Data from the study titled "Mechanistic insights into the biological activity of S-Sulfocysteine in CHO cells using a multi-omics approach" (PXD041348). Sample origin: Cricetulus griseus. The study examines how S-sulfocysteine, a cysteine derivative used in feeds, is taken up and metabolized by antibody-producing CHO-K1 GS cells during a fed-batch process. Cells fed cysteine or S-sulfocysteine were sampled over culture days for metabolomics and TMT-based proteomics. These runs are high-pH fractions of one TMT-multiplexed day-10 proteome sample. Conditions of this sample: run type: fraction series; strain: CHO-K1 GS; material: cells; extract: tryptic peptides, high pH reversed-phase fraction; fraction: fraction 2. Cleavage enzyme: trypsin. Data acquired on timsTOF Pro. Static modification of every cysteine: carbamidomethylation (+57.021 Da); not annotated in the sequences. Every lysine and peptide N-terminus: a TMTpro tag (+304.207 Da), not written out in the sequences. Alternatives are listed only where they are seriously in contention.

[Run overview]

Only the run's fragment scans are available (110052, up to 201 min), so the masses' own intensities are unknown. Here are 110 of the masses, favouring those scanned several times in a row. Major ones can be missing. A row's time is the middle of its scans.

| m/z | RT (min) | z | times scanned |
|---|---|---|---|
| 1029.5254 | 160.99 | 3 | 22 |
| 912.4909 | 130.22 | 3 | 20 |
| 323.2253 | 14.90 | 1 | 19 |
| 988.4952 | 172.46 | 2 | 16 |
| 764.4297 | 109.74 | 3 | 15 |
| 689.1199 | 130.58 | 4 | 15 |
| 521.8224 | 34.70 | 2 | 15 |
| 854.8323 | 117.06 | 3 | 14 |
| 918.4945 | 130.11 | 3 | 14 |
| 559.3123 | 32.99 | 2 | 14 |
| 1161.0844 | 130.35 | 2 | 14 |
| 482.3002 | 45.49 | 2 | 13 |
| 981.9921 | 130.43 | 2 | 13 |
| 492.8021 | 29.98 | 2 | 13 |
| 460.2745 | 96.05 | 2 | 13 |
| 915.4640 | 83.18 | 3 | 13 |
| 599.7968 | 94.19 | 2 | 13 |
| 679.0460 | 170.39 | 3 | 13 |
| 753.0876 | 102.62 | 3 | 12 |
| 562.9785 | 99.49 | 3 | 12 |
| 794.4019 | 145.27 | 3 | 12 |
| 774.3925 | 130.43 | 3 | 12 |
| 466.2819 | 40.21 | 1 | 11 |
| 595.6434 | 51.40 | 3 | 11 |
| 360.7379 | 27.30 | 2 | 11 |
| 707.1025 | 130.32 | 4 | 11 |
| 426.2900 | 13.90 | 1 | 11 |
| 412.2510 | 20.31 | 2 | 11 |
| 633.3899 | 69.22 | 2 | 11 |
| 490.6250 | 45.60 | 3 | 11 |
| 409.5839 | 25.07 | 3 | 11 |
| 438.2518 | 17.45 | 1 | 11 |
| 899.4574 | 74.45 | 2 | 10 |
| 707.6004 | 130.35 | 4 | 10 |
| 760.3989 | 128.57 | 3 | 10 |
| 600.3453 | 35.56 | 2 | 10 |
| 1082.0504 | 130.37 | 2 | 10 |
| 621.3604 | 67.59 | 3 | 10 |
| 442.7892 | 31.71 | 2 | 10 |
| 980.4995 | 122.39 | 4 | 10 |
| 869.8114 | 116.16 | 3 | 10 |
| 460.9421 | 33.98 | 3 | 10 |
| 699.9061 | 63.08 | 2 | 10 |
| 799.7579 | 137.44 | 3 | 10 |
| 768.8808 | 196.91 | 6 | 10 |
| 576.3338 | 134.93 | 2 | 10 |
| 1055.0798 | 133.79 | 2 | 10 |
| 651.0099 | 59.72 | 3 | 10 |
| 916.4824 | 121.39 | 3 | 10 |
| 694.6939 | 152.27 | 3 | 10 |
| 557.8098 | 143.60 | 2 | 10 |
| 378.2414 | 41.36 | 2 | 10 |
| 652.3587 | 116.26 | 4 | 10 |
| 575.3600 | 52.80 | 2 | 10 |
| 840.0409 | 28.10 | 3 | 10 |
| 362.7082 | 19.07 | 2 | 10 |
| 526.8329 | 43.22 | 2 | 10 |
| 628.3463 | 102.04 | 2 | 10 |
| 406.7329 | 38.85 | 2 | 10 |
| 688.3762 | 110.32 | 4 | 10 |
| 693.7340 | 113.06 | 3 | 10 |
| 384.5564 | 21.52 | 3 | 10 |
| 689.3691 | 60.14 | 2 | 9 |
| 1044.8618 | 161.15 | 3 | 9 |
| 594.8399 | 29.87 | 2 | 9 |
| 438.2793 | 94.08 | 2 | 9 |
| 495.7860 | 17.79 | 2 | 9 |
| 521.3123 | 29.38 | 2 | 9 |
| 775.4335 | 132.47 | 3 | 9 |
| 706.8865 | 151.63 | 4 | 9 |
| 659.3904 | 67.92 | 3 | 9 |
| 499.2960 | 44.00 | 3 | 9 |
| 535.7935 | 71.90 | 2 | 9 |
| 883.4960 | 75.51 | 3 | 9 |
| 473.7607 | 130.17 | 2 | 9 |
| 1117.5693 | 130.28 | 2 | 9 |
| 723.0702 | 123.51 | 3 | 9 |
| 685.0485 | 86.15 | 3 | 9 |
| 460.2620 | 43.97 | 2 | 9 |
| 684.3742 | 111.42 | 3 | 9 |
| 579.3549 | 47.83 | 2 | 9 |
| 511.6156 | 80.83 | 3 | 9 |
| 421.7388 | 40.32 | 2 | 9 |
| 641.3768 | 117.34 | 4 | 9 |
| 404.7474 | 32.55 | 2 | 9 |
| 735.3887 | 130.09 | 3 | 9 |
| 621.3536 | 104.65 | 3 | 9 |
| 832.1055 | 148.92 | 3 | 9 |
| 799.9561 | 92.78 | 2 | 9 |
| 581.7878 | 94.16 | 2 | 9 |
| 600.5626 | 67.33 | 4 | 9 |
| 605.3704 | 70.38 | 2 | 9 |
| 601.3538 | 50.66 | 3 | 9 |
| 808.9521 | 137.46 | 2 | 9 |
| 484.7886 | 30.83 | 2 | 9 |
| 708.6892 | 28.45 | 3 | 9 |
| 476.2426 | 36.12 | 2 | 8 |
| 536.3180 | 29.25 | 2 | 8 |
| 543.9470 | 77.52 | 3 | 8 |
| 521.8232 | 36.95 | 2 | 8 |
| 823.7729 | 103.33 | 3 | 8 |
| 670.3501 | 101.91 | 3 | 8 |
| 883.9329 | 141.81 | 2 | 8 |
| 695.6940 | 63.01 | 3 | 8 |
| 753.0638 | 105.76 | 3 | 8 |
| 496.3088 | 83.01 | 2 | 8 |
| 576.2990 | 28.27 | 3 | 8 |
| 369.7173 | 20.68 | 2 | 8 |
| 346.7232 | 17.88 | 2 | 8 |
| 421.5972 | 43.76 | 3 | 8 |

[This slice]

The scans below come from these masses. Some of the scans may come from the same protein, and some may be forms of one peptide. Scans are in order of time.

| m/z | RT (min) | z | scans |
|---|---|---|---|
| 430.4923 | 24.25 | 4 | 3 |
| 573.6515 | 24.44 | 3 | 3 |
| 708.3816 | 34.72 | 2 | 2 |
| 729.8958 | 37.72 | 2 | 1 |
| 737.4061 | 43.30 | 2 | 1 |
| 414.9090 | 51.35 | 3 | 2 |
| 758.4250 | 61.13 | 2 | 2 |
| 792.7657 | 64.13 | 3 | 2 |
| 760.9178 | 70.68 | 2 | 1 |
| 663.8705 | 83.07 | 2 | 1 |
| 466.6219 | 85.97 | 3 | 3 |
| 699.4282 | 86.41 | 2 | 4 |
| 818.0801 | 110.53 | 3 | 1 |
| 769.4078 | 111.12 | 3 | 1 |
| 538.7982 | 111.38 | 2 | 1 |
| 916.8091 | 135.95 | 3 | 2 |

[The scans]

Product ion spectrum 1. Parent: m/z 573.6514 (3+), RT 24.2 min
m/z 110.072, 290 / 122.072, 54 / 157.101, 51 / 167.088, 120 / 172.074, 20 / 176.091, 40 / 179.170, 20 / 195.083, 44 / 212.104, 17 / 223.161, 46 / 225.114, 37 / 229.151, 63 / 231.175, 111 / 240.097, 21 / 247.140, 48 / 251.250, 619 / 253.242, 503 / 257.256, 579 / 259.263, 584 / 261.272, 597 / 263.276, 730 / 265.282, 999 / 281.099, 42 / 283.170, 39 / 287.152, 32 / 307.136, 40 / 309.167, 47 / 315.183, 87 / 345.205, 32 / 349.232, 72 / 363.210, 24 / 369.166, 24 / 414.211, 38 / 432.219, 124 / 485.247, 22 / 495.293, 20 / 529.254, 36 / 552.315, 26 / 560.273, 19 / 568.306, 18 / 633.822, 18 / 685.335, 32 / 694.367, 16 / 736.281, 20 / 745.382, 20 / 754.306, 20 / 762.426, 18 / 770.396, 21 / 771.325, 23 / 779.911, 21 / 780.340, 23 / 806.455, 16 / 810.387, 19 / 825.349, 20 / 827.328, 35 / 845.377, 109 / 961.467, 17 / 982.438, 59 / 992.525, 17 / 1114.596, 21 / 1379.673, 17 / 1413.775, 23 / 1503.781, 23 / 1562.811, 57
Best match: KHGGPSDQER
Conf.: high, 90%
Source protein: Superoxide dismutase [Cu-Zn] (Sod1, A0A8C2MAH9)
Fragment annotation: 432.219: y3, 845.377: y8, 982.438: y9, 414.211: y3-H2O, 771.325: y7-NH3, 110.072: H immonium

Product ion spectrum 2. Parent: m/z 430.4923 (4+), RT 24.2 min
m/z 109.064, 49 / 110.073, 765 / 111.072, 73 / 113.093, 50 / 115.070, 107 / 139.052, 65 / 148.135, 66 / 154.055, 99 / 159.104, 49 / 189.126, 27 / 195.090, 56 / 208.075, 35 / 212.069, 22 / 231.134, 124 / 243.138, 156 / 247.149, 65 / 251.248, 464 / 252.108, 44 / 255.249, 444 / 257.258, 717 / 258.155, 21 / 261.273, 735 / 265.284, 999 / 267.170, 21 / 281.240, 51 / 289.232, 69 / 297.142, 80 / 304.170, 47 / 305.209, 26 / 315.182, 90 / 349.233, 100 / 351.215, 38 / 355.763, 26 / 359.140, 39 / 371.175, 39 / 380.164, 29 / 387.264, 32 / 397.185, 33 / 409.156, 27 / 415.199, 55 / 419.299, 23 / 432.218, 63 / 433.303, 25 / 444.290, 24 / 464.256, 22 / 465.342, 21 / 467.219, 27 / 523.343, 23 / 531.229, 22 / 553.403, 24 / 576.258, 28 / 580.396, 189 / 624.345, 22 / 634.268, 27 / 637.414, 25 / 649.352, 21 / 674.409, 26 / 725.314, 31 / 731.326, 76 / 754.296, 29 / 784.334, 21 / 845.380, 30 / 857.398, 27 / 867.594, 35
Best match: KHGGPSDQER
Conf.: high, 90%
Source protein: Superoxide dismutase [Cu-Zn] (Sod1, A0A8C2MAH9)
Fragment annotation: 432.218: y3, 634.268: y5, 731.326: y6, 845.380: y8, 415.199: y3-NH3, 110.073: H immonium

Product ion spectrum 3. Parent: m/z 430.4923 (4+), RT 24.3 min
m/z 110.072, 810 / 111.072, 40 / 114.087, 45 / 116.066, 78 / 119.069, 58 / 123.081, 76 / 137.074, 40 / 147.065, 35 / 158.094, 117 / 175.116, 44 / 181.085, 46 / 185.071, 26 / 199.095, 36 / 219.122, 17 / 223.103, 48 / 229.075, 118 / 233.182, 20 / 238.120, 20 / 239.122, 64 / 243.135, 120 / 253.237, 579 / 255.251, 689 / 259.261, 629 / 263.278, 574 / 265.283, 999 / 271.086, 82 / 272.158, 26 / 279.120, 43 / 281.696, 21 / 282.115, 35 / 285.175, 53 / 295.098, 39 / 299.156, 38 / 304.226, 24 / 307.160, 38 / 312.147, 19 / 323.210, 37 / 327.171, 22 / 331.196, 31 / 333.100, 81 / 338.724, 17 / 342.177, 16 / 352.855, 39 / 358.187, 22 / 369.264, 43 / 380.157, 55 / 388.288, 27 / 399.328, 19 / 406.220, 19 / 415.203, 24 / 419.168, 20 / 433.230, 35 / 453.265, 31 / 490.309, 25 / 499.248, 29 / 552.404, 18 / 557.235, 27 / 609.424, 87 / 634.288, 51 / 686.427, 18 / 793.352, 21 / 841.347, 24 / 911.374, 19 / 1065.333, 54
Best match: KHGGPSDQER
Conf.: high, 90%
Source protein: Superoxide dismutase [Cu-Zn] (Sod1, A0A8C2MAH9)
Fragment annotation: 175.116: y1, 634.288: y5, 369.264: b1++, 158.094: y1-NH3, 110.072: H immonium

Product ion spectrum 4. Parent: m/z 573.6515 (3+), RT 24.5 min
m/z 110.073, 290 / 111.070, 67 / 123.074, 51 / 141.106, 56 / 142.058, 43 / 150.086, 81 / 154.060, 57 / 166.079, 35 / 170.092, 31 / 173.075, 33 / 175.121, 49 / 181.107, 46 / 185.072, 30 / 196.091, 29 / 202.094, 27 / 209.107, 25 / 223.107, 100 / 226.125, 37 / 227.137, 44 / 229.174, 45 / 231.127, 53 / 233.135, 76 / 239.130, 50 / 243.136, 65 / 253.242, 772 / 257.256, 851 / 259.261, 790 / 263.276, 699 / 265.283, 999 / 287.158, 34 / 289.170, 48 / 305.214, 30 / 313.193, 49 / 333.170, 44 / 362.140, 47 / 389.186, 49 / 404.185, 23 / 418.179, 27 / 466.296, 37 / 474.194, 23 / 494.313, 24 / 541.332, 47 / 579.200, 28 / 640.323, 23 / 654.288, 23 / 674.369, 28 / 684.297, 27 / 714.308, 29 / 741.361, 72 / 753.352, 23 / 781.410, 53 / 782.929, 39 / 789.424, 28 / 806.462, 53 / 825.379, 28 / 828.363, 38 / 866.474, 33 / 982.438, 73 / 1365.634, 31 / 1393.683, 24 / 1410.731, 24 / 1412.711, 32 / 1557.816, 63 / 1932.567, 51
Best match: KHGGPSDQER
Conf.: high, 90%
Source protein: Superoxide dismutase [Cu-Zn] (Sod1, A0A8C2MAH9)
Fragment annotation: 175.121: y1, 982.438: y9, 466.296: b3++, 714.308: y6-NH3, 828.363: y8-NH3, 110.073: H immonium, 305.214: whole tag

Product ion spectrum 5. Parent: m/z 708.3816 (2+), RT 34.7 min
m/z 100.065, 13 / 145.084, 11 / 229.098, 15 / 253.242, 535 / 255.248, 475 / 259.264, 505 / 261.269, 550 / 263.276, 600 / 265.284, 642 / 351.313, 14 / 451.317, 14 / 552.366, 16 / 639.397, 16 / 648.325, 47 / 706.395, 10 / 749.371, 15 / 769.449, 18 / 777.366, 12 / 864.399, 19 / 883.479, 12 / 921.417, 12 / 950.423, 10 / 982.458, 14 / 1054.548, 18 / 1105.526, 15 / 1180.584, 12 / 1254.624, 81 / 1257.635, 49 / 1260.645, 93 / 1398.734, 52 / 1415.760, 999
Best match: GGNDESTK
Conf.: high, 90%
Source protein: Superoxide dismutase [Cu-Zn] (Sod1, A0A8C2MAH9)
Fragment annotation: 451.317: y1, 552.366: y2, 639.397: y3, 648.325: b4, 777.366: b5, 864.399: b6, 749.371: a5, 1415.760: parent

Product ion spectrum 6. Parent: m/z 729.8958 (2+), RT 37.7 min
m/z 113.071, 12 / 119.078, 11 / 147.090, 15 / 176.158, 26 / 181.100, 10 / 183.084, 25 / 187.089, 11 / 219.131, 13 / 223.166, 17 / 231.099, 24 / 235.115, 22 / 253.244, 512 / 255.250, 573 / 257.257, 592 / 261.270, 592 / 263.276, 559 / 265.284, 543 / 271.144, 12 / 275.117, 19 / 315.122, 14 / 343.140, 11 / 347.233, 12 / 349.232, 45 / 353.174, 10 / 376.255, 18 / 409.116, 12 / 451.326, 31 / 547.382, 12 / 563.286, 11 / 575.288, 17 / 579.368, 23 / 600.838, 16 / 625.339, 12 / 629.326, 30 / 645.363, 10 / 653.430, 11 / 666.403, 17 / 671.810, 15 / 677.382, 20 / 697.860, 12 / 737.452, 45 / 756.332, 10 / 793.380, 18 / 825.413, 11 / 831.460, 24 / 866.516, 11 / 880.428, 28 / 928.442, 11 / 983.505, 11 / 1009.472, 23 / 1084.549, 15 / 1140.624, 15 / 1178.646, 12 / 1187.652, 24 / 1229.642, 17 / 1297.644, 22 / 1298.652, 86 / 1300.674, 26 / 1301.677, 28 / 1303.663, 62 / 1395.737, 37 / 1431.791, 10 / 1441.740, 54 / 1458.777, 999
Best match: CQEASQK
Conf.: high, 90%
Source protein: Mitotic spindle assembly checkpoint protein MAD1 (MAD1L1, Q80YF0)
Fragment annotation: 451.326: y1, 579.368: y2, 666.403: y3, 737.452: y4, 793.380: b4, 880.428: b5, 575.288: b2-H2O

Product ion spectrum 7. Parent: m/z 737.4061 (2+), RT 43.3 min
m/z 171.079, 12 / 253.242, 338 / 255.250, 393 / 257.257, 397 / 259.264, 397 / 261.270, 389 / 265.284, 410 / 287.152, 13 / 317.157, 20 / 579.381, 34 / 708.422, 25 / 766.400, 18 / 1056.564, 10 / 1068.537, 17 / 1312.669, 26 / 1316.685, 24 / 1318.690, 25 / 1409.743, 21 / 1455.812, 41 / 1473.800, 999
Best match: TSASDEGAK
Conf.: high, 90%
Source protein: Sialidase-1 (Neu1, B8Y440)
Fragment annotation: 579.381: y3, 708.422: y4, 1068.537: y8, 766.400: b5, 1473.800: parent

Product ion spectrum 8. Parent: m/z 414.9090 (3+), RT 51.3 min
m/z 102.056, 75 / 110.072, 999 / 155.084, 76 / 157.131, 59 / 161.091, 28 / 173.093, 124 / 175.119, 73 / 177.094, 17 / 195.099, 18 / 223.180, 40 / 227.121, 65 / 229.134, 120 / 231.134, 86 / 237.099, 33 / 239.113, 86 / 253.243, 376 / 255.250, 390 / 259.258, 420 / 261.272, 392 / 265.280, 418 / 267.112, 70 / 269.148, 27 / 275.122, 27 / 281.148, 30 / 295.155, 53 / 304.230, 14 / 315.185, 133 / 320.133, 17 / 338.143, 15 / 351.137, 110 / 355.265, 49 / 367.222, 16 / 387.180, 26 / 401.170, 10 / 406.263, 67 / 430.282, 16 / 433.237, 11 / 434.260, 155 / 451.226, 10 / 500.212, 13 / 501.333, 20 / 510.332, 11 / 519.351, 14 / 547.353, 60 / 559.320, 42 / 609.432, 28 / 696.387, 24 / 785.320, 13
Best match: EIHEALAR
Conf.: very high, 98%
Source protein: Mitotic spindle assembly checkpoint protein MAD1 (MAD1L1, Q80YF0)
Fragment annotation: 175.119: y1, 430.282: y4, 559.320: y5, 696.387: y6, 434.260: b1, 547.353: b2, 229.134: y2-NH3, 406.263: a1, 519.351: a2, 102.056: E immonium, 110.072: H immonium

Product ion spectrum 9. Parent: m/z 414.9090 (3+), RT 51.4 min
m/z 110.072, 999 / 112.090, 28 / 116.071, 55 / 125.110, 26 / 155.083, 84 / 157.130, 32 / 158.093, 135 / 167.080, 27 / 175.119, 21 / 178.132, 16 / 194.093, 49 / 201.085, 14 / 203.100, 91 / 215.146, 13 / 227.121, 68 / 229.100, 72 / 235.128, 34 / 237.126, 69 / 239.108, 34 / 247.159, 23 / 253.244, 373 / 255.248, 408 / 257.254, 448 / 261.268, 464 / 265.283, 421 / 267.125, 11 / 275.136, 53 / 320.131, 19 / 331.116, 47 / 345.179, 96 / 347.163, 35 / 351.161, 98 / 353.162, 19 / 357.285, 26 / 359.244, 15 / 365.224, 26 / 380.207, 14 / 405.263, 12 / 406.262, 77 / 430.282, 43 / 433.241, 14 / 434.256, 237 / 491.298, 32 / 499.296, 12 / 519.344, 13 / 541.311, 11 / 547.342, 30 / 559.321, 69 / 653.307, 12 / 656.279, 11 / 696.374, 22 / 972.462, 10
Same precursor as scan 8 and at about the same time. Recurring here: that scan's b1, b2, y1, y4, y5 and y6.
Best match: EIHEALAR
Conf.: very high, 99%
Source protein: Mitotic spindle assembly checkpoint protein MAD1 (MAD1L1, Q80YF0)
Fragment annotation: 175.119: y1, 359.244: y3, 430.282: y4, 559.321: y5, 696.374: y6, 434.256: b1, 547.342: b2, 158.093: y1-NH3, 541.311: y5-H2O, 406.262: a1, 519.344: a2, 110.072: H immonium

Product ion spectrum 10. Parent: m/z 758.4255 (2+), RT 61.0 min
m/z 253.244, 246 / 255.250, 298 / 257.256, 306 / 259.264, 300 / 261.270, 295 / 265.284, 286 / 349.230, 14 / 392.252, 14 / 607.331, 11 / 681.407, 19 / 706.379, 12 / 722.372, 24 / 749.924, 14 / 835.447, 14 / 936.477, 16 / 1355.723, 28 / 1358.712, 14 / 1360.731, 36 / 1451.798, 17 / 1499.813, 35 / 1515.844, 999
Best match: SSQDITEK
Conf.: high, 90%
Source protein: Remodeling and spacing factor 1 (A0A8C2LNM1)
Fragment annotation: 681.407: y3, 392.252: b1, 607.331: b3, 722.372: b4, 835.447: b5, 749.924: parent-NH3++, 1515.844: parent

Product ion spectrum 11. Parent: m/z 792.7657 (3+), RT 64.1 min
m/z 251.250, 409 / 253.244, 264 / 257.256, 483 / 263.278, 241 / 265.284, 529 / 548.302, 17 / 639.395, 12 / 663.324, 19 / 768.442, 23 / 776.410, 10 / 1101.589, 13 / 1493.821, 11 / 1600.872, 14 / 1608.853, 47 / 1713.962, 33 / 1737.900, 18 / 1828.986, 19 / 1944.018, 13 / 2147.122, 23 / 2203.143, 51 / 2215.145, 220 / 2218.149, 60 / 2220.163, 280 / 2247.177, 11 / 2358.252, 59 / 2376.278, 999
Against scan 5, the neutral mass is about 960.53 Da heavier. Recurring here: that scan's y3. Shifted by that mass: that scan's b4 to 1608.853 (b10 here), b5 to 1737.900 (b11 here).
Best match: QDDLGKGGNDESTK
Conf.: high, 90%
Source protein: Superoxide dismutase [Cu-Zn] (Sod1, A0A8C2MAH9)
Fragment annotation: 639.395: y3, 768.442: y4, 1600.872: y10, 1713.962: y11, 1828.986: y12, 1944.018: y13, 548.302: b2, 663.324: b3, 776.410: b4, 1493.821: b9, 1608.853: b10, 1737.900: b11, 2376.278: parent

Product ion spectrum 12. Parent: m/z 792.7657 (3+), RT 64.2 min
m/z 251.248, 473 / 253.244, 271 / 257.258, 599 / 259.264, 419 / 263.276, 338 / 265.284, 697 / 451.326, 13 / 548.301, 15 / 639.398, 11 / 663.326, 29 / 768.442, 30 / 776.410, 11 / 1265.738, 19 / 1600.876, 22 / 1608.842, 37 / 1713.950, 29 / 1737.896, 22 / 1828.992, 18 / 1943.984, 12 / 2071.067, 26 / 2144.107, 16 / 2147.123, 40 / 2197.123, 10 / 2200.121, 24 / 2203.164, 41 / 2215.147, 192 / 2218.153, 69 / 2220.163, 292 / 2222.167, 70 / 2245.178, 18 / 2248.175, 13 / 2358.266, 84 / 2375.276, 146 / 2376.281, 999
The same precursor as scan 11 and at about the same time. Recurring here: scan 11's b10, b11, y3, y4, y10, y11, y12 and y13.
Best match: QDDLGKGGNDESTK
Conf.: high, 90%
Source protein: Superoxide dismutase [Cu-Zn] (Sod1, A0A8C2MAH9)
Fragment annotation: 451.326: y1, 639.398: y3, 768.442: y4, 1600.876: y10, 1713.950: y11, 1828.992: y12, 1943.984: y13, 548.301: b2, 663.326: b3, 776.410: b4, 1265.738: b6, 1608.842: b10, 1737.896: b11, 2376.281: parent

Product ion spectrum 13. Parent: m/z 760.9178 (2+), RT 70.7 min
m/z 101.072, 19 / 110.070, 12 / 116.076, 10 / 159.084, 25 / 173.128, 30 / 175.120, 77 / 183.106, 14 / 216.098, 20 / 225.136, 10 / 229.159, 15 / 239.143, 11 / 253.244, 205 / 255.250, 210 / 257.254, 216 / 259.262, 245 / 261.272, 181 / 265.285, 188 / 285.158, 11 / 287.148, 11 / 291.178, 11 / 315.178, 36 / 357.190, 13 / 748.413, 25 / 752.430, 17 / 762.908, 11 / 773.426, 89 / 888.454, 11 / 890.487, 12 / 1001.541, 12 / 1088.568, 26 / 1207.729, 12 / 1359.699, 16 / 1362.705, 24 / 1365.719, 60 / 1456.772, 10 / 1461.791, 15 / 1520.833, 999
Best match: QSLDAASQQLR
Conf.: high, 90%
Source protein: Mitotic spindle assembly checkpoint protein MAD1 (MAD1L1, Q80YF0)
Fragment annotation: 175.120: y1, 773.426: y7, 888.454: y8, 1001.541: y9, 1088.568: y10, 748.413: b4, 890.487: b6, 1520.833: parent, 101.072: Q immonium

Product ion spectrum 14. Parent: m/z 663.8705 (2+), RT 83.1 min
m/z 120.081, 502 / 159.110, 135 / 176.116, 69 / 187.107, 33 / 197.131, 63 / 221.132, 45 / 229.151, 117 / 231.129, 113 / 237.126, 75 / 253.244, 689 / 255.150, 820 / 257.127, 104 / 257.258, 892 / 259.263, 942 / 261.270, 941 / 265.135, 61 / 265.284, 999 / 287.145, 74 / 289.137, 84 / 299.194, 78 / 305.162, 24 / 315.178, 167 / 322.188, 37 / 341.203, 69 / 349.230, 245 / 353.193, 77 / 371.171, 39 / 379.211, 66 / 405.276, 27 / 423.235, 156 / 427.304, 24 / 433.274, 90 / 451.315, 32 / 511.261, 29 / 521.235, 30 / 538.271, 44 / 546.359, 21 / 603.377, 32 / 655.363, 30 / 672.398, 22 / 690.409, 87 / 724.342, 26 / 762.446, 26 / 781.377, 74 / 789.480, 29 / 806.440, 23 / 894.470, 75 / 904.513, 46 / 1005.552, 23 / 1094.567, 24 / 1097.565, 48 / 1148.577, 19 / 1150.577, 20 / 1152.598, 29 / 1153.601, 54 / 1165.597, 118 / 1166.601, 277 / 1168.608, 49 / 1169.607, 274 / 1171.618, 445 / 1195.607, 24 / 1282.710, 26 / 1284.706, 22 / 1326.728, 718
Best match: QIGSVDTFR
Conf.: high, 90%
Source protein: Sialidase-1 (Neu1, B8Y440)
Fragment annotation: 322.188: y2, 423.235: y3, 538.271: y4, 781.377: y7, 894.470: y8, 433.274: b1, 546.359: b2, 603.377: b3, 690.409: b4, 789.480: b5, 904.513: b6, 1005.552: b7, 305.162: y2-NH3, 521.235: y4-NH3, 672.398: b4-H2O, 405.276: a1, 655.363: parent-NH3++, 1326.728: parent, 120.081: F immonium

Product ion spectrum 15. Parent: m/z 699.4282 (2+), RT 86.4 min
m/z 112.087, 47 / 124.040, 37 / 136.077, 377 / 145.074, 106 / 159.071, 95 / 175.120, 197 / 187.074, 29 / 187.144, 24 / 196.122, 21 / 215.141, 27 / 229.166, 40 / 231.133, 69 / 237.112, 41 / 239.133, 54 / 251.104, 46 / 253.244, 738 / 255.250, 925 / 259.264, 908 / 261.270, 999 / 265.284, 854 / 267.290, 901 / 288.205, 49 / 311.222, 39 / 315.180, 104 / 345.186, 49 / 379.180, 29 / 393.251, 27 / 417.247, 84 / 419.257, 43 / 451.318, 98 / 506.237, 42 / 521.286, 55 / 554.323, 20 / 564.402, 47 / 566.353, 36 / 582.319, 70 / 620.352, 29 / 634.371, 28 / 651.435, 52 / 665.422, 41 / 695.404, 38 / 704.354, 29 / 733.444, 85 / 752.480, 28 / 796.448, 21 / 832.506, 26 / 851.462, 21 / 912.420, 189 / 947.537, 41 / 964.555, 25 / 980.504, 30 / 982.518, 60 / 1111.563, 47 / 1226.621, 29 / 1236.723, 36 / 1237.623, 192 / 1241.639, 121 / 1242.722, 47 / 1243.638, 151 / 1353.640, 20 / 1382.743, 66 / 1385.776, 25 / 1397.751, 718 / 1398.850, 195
Best match: SELVVDK
Conf.: high, 85%
Lower-ranked matches: another sequence or form (very low, 15%)
Source protein: Centrin-3 (Cetn3, G3HL74)
Fragment annotation: 451.318: y1, 566.353: y2, 665.422: y3, 521.286: b2, 634.371: b3, 733.444: b4, 832.506: b5, 947.537: b6
Apparently also in the isolation window: NYITADELR (2+, m/z 699.88): 175.120: y1, 288.205: y2, 417.247: y3, 582.319: b2, 695.404: b3, 704.354: y6, 796.448: b4, 980.504: y8, 982.518: b6, 1111.563: b7

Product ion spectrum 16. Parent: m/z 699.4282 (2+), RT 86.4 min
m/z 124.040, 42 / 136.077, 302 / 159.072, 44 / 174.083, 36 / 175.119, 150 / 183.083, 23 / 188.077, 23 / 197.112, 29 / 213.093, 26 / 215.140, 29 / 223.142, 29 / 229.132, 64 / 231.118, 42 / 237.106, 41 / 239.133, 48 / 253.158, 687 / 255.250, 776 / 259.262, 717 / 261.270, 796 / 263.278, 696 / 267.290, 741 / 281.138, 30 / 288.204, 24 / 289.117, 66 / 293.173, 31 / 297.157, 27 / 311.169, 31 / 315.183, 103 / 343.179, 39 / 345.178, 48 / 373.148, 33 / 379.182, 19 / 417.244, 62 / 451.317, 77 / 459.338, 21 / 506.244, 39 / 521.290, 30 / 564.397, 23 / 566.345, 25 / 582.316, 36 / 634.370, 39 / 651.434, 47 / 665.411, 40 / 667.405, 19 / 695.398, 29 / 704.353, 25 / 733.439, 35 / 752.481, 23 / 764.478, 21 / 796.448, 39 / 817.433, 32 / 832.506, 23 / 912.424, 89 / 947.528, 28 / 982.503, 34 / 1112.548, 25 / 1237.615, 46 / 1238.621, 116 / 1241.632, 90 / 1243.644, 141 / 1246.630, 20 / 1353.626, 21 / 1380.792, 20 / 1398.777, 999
Same precursor as scan 15 and at about the same time. Recurring here: that scan's b2, b3, b4, b5, b6, y1, y2 and y3.
Best match: SELVVDK
Conf.: high, 90%
Source protein: Centrin-3 (Cetn3, G3HL74)
Fragment annotation: 451.317: y1, 566.345: y2, 665.411: y3, 764.478: y4, 521.290: b2, 634.370: b3, 733.439: b4, 832.506: b5, 947.528: b6
Apparently also in the isolation window: NYITADELR (2+, m/z 699.88): 175.119: y1, 288.204: y2, 417.244: y3, 582.316: b2, 695.398: b3, 704.353: y6, 796.448: b4, 817.433: y7

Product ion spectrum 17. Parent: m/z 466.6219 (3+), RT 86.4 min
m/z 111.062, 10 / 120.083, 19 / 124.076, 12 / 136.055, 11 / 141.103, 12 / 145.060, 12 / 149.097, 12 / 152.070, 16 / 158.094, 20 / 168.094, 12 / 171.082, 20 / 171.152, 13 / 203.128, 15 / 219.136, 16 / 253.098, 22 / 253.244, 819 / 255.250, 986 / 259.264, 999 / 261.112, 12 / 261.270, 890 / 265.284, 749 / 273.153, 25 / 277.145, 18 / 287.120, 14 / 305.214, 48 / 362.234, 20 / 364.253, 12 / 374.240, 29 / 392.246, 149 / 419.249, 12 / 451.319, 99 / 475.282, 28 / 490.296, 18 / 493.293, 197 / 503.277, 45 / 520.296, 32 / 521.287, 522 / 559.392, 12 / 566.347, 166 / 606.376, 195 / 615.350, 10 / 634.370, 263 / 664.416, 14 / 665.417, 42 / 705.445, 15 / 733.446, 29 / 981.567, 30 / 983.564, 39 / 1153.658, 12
The same neutral mass as scan 15, at another charge and at about the same time. The peaks in common include that scan's b2, b3, b4, y1, y2 and y3.
Best match: SELVVDK
Conf.: very high, 99%
Source protein: Centrin-3 (Cetn3, G3HL74)
Fragment annotation: 451.319: y1, 566.347: y2, 665.417: y3, 392.246: b1, 521.287: b2, 634.370: b3, 733.446: b4, 503.277: b2-H2O, 364.253: a1, 493.293: a2, 606.376: a3, 705.445: a4, 305.214: whole tag

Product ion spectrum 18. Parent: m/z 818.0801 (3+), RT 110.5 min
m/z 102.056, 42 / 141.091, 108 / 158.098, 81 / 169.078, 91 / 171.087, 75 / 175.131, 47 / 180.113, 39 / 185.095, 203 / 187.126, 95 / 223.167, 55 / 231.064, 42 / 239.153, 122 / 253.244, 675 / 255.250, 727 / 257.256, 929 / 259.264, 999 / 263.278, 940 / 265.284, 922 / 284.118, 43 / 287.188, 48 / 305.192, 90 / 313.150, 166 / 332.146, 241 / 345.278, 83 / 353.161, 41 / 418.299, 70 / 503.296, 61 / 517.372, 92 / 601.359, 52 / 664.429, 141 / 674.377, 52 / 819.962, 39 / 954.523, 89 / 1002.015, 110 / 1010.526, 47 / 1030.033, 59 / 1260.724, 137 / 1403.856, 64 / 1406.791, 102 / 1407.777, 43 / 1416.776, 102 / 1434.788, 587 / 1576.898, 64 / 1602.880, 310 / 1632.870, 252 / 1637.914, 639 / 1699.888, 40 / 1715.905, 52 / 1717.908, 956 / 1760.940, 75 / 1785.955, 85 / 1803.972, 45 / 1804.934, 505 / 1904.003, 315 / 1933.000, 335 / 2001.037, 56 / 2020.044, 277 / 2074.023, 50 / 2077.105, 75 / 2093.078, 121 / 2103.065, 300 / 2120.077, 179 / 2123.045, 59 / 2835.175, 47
Best match: LVFPERVDSSPADSQSTPSE
Conf.: very high, 99%
Source protein: TIP41-like protein (Tiprl, A0A3L7HK70)
Fragment annotation: 332.146: y3, 418.299: b1, 517.372: b2, 664.429: b3, 1260.724: b8, 674.377: b9++, 1434.788: b10, 1602.880: b12, 1717.908: b13, 1804.934: b14, 1933.000: b15, 2020.044: b16, 1010.526: b16++, 1416.776: b10-H2O, 1699.888: b13-H2O, 1002.015: b16-NH3++, 2103.065: b17-H2O, 1406.791: a10, 102.056: E immonium

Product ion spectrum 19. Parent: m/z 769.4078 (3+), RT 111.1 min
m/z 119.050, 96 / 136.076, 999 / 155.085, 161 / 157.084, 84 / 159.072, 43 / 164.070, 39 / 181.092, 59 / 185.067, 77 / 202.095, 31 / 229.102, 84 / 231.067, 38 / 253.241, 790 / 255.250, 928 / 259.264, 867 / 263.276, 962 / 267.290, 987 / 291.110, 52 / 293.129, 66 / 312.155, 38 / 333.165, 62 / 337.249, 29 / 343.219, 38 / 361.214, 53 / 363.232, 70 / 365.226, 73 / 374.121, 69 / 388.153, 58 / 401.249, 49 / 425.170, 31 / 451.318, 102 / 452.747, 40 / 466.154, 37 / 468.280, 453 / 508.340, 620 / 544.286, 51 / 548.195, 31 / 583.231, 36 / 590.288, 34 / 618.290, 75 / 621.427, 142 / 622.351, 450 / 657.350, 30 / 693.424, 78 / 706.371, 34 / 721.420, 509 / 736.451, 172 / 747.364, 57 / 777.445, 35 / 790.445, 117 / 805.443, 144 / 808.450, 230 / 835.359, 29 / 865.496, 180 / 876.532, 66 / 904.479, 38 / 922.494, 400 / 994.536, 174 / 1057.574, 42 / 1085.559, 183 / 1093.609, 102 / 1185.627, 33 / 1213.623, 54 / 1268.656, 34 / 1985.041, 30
Best match: YPGVSNYQVEEDIGK
Conf.: very high, 99%
Source protein: NEDD8-activating enzyme E1 regulatory subunit (Nae1, A0A9J7FJL3)
Fragment annotation: 451.318: y1, 508.340: y2, 621.427: y3, 736.451: y4, 865.496: y5, 994.536: y6, 1093.609: y7, 468.280: b1, 622.351: b3, 721.420: b4, 808.450: b5, 922.494: b6, 1085.559: b7, 1213.623: b8, 790.445: b5-H2O, 904.479: b6-H2O, 693.424: a4, 1185.627: a8, 374.121: internal EED, 618.290: internal PGVSNY, 136.076: Y immonium

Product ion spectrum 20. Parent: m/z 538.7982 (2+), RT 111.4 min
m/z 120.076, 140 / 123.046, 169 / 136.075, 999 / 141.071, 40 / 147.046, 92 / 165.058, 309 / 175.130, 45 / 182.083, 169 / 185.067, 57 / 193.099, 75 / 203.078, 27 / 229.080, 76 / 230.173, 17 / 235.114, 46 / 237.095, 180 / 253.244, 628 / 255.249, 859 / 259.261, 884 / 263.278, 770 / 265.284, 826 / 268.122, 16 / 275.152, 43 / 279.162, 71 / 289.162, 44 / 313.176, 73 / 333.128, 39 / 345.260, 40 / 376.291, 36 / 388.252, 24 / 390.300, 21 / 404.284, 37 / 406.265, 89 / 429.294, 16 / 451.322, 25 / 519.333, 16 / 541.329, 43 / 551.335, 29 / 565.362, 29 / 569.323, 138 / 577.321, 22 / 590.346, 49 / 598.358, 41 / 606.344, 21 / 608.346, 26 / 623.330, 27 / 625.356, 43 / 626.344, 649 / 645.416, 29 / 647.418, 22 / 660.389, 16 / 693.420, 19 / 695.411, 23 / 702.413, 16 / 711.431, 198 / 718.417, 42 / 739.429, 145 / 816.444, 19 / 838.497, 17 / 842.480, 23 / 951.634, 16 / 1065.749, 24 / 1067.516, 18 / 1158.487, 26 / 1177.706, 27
Best match: TYGLVGY
Conf.: very high, 98%
Source protein: NEDD8-activating enzyme E1 regulatory subunit (Nae1, A0A9J7FJL3)
Fragment annotation: 182.083: y1, 406.265: b1, 569.323: b2, 626.344: b3, 739.429: b4, 838.497: b5, 541.329: a2, 598.358: a3, 711.431: a4, 136.075: Y immonium

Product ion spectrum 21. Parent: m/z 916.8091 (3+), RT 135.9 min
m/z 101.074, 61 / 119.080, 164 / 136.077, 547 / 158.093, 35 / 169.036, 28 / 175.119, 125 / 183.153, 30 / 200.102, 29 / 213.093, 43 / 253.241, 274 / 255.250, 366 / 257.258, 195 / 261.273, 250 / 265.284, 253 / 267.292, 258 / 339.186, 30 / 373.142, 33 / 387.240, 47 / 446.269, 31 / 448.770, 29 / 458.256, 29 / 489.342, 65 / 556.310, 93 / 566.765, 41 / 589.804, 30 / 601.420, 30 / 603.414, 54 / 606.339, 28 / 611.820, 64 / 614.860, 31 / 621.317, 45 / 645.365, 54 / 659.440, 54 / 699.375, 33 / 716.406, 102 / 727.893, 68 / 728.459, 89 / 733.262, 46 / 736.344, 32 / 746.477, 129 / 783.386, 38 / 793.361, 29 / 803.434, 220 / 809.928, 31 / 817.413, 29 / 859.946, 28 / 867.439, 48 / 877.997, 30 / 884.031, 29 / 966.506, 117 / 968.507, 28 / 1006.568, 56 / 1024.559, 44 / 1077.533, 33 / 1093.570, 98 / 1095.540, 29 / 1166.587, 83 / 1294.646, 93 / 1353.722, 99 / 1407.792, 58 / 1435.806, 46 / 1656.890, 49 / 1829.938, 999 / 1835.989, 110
Best match: AILGSYDSELTQAEYSAQLTQR
Conf.: very high, 99%
Source protein: Mitotic spindle assembly checkpoint protein MAD1 (MAD1L1, Q80YF0)
Fragment annotation: 175.119: y1, 645.365: y5, 716.406: y6, 803.434: y7, 966.506: y8, 1095.540: y9, 1166.587: y10, 1294.646: y11, 489.342: b2, 659.440: b4, 746.477: b5, 1024.559: b7, 1353.722: b10, 158.093: y1-NH3, 699.375: y6-NH3, 1077.533: y9-H2O, 728.459: b5-H2O, 1006.568: b7-H2O, 1093.570: b8-H2O, 136.077: Y immonium

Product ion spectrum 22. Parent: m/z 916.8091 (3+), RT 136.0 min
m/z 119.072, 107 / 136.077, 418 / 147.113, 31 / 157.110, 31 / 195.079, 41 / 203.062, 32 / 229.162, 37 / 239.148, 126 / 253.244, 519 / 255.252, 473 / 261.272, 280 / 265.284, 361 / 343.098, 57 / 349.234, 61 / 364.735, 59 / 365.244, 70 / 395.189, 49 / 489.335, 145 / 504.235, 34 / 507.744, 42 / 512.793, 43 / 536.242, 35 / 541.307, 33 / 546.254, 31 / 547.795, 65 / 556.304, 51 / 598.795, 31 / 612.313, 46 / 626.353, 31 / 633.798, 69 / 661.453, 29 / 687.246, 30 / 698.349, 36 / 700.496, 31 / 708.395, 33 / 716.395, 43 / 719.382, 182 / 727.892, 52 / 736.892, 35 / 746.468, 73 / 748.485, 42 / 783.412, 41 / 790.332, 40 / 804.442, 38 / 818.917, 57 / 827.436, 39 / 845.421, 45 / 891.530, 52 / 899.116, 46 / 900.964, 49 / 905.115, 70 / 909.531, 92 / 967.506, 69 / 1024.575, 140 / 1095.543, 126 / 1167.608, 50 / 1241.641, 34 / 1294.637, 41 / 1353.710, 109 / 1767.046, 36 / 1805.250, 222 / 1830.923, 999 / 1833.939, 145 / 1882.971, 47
The same precursor as scan 21 and at about the same time. The peaks in common include scan 21's b2, b5, b7, b10, y6, y9 and y11.
Best match: AILGSYDSELTQAEYSAQLTQR
Conf.: high, 90%
Source protein: Mitotic spindle assembly checkpoint protein MAD1 (MAD1L1, Q80YF0)
Fragment annotation: 716.395: y6, 1095.543: y9, 1294.637: y11, 698.349: y12++, 489.335: b2, 746.468: b5, 909.531: b6, 1024.575: b7, 1353.710: b10, 157.110: y1-H2O, 891.530: b6-H2O, 136.077: Y immonium

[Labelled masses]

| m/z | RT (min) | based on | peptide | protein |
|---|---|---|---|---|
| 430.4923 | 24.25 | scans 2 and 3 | KHGGPSDQER | Sod1 |
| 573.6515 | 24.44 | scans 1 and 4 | KHGGPSDQER | Sod1 |
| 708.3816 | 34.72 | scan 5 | GGNDESTK | Sod1 |
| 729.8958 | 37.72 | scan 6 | CQEASQK | MAD1L1 |
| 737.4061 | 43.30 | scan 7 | TSASDEGAK | Neu1 |
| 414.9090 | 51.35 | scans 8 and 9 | EIHEALAR | MAD1L1 |
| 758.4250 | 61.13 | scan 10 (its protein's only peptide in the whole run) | SSQDITEK | Remodeling and spacing factor 1 (A0A8C2LNM1) (rests on one peptide) |
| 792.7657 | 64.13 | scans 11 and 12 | QDDLGKGGNDESTK | Sod1 |
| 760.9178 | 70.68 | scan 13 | QSLDAASQQLR | MAD1L1 |
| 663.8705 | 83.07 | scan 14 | QIGSVDTFR | Neu1 |
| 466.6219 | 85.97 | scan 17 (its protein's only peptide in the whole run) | SELVVDK | Cetn3 (rests on one peptide) |
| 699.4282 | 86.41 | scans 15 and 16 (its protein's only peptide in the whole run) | SELVVDK | Cetn3 (rests on one peptide) |
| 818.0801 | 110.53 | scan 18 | LVFPERVDSSPADSQSTPSE | Tiprl |
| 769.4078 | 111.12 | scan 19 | YPGVSNYQVEEDIGK | Nae1 |
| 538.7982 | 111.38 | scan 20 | TYGLVGY | Nae1 |
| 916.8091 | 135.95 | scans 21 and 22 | AILGSYDSELTQAEYSAQLTQR | MAD1L1 |

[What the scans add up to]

- Scans 1, 2, 3, 4, 5, 11 and 12: 3 peptides of Superoxide dismutase [Cu-Zn] (Sod1, A0A8C2MAH9). These scans cover residues 71-80 and 124-137 of its 154 residues.
- Scans 6, 8, 9, 13, 21 and 22: 4 peptides of Mitotic spindle assembly checkpoint protein MAD1 (MAD1L1, Q80YF0). These scans cover residues 136-146, 201-207, 388-395 and 413-434 of its 717 residues.
- Scans 7 and 14: 2 peptides of Sialidase-1 (Neu1, B8Y440). These scans cover residues 65-73 and 94-102 of its 410 residues.
- Scans 19 and 20: 2 peptides of NEDD8-activating enzyme E1 regulatory subunit (Nae1, A0A9J7FJL3). These scans cover residues 155-161 and 442-456 of its 534 residues.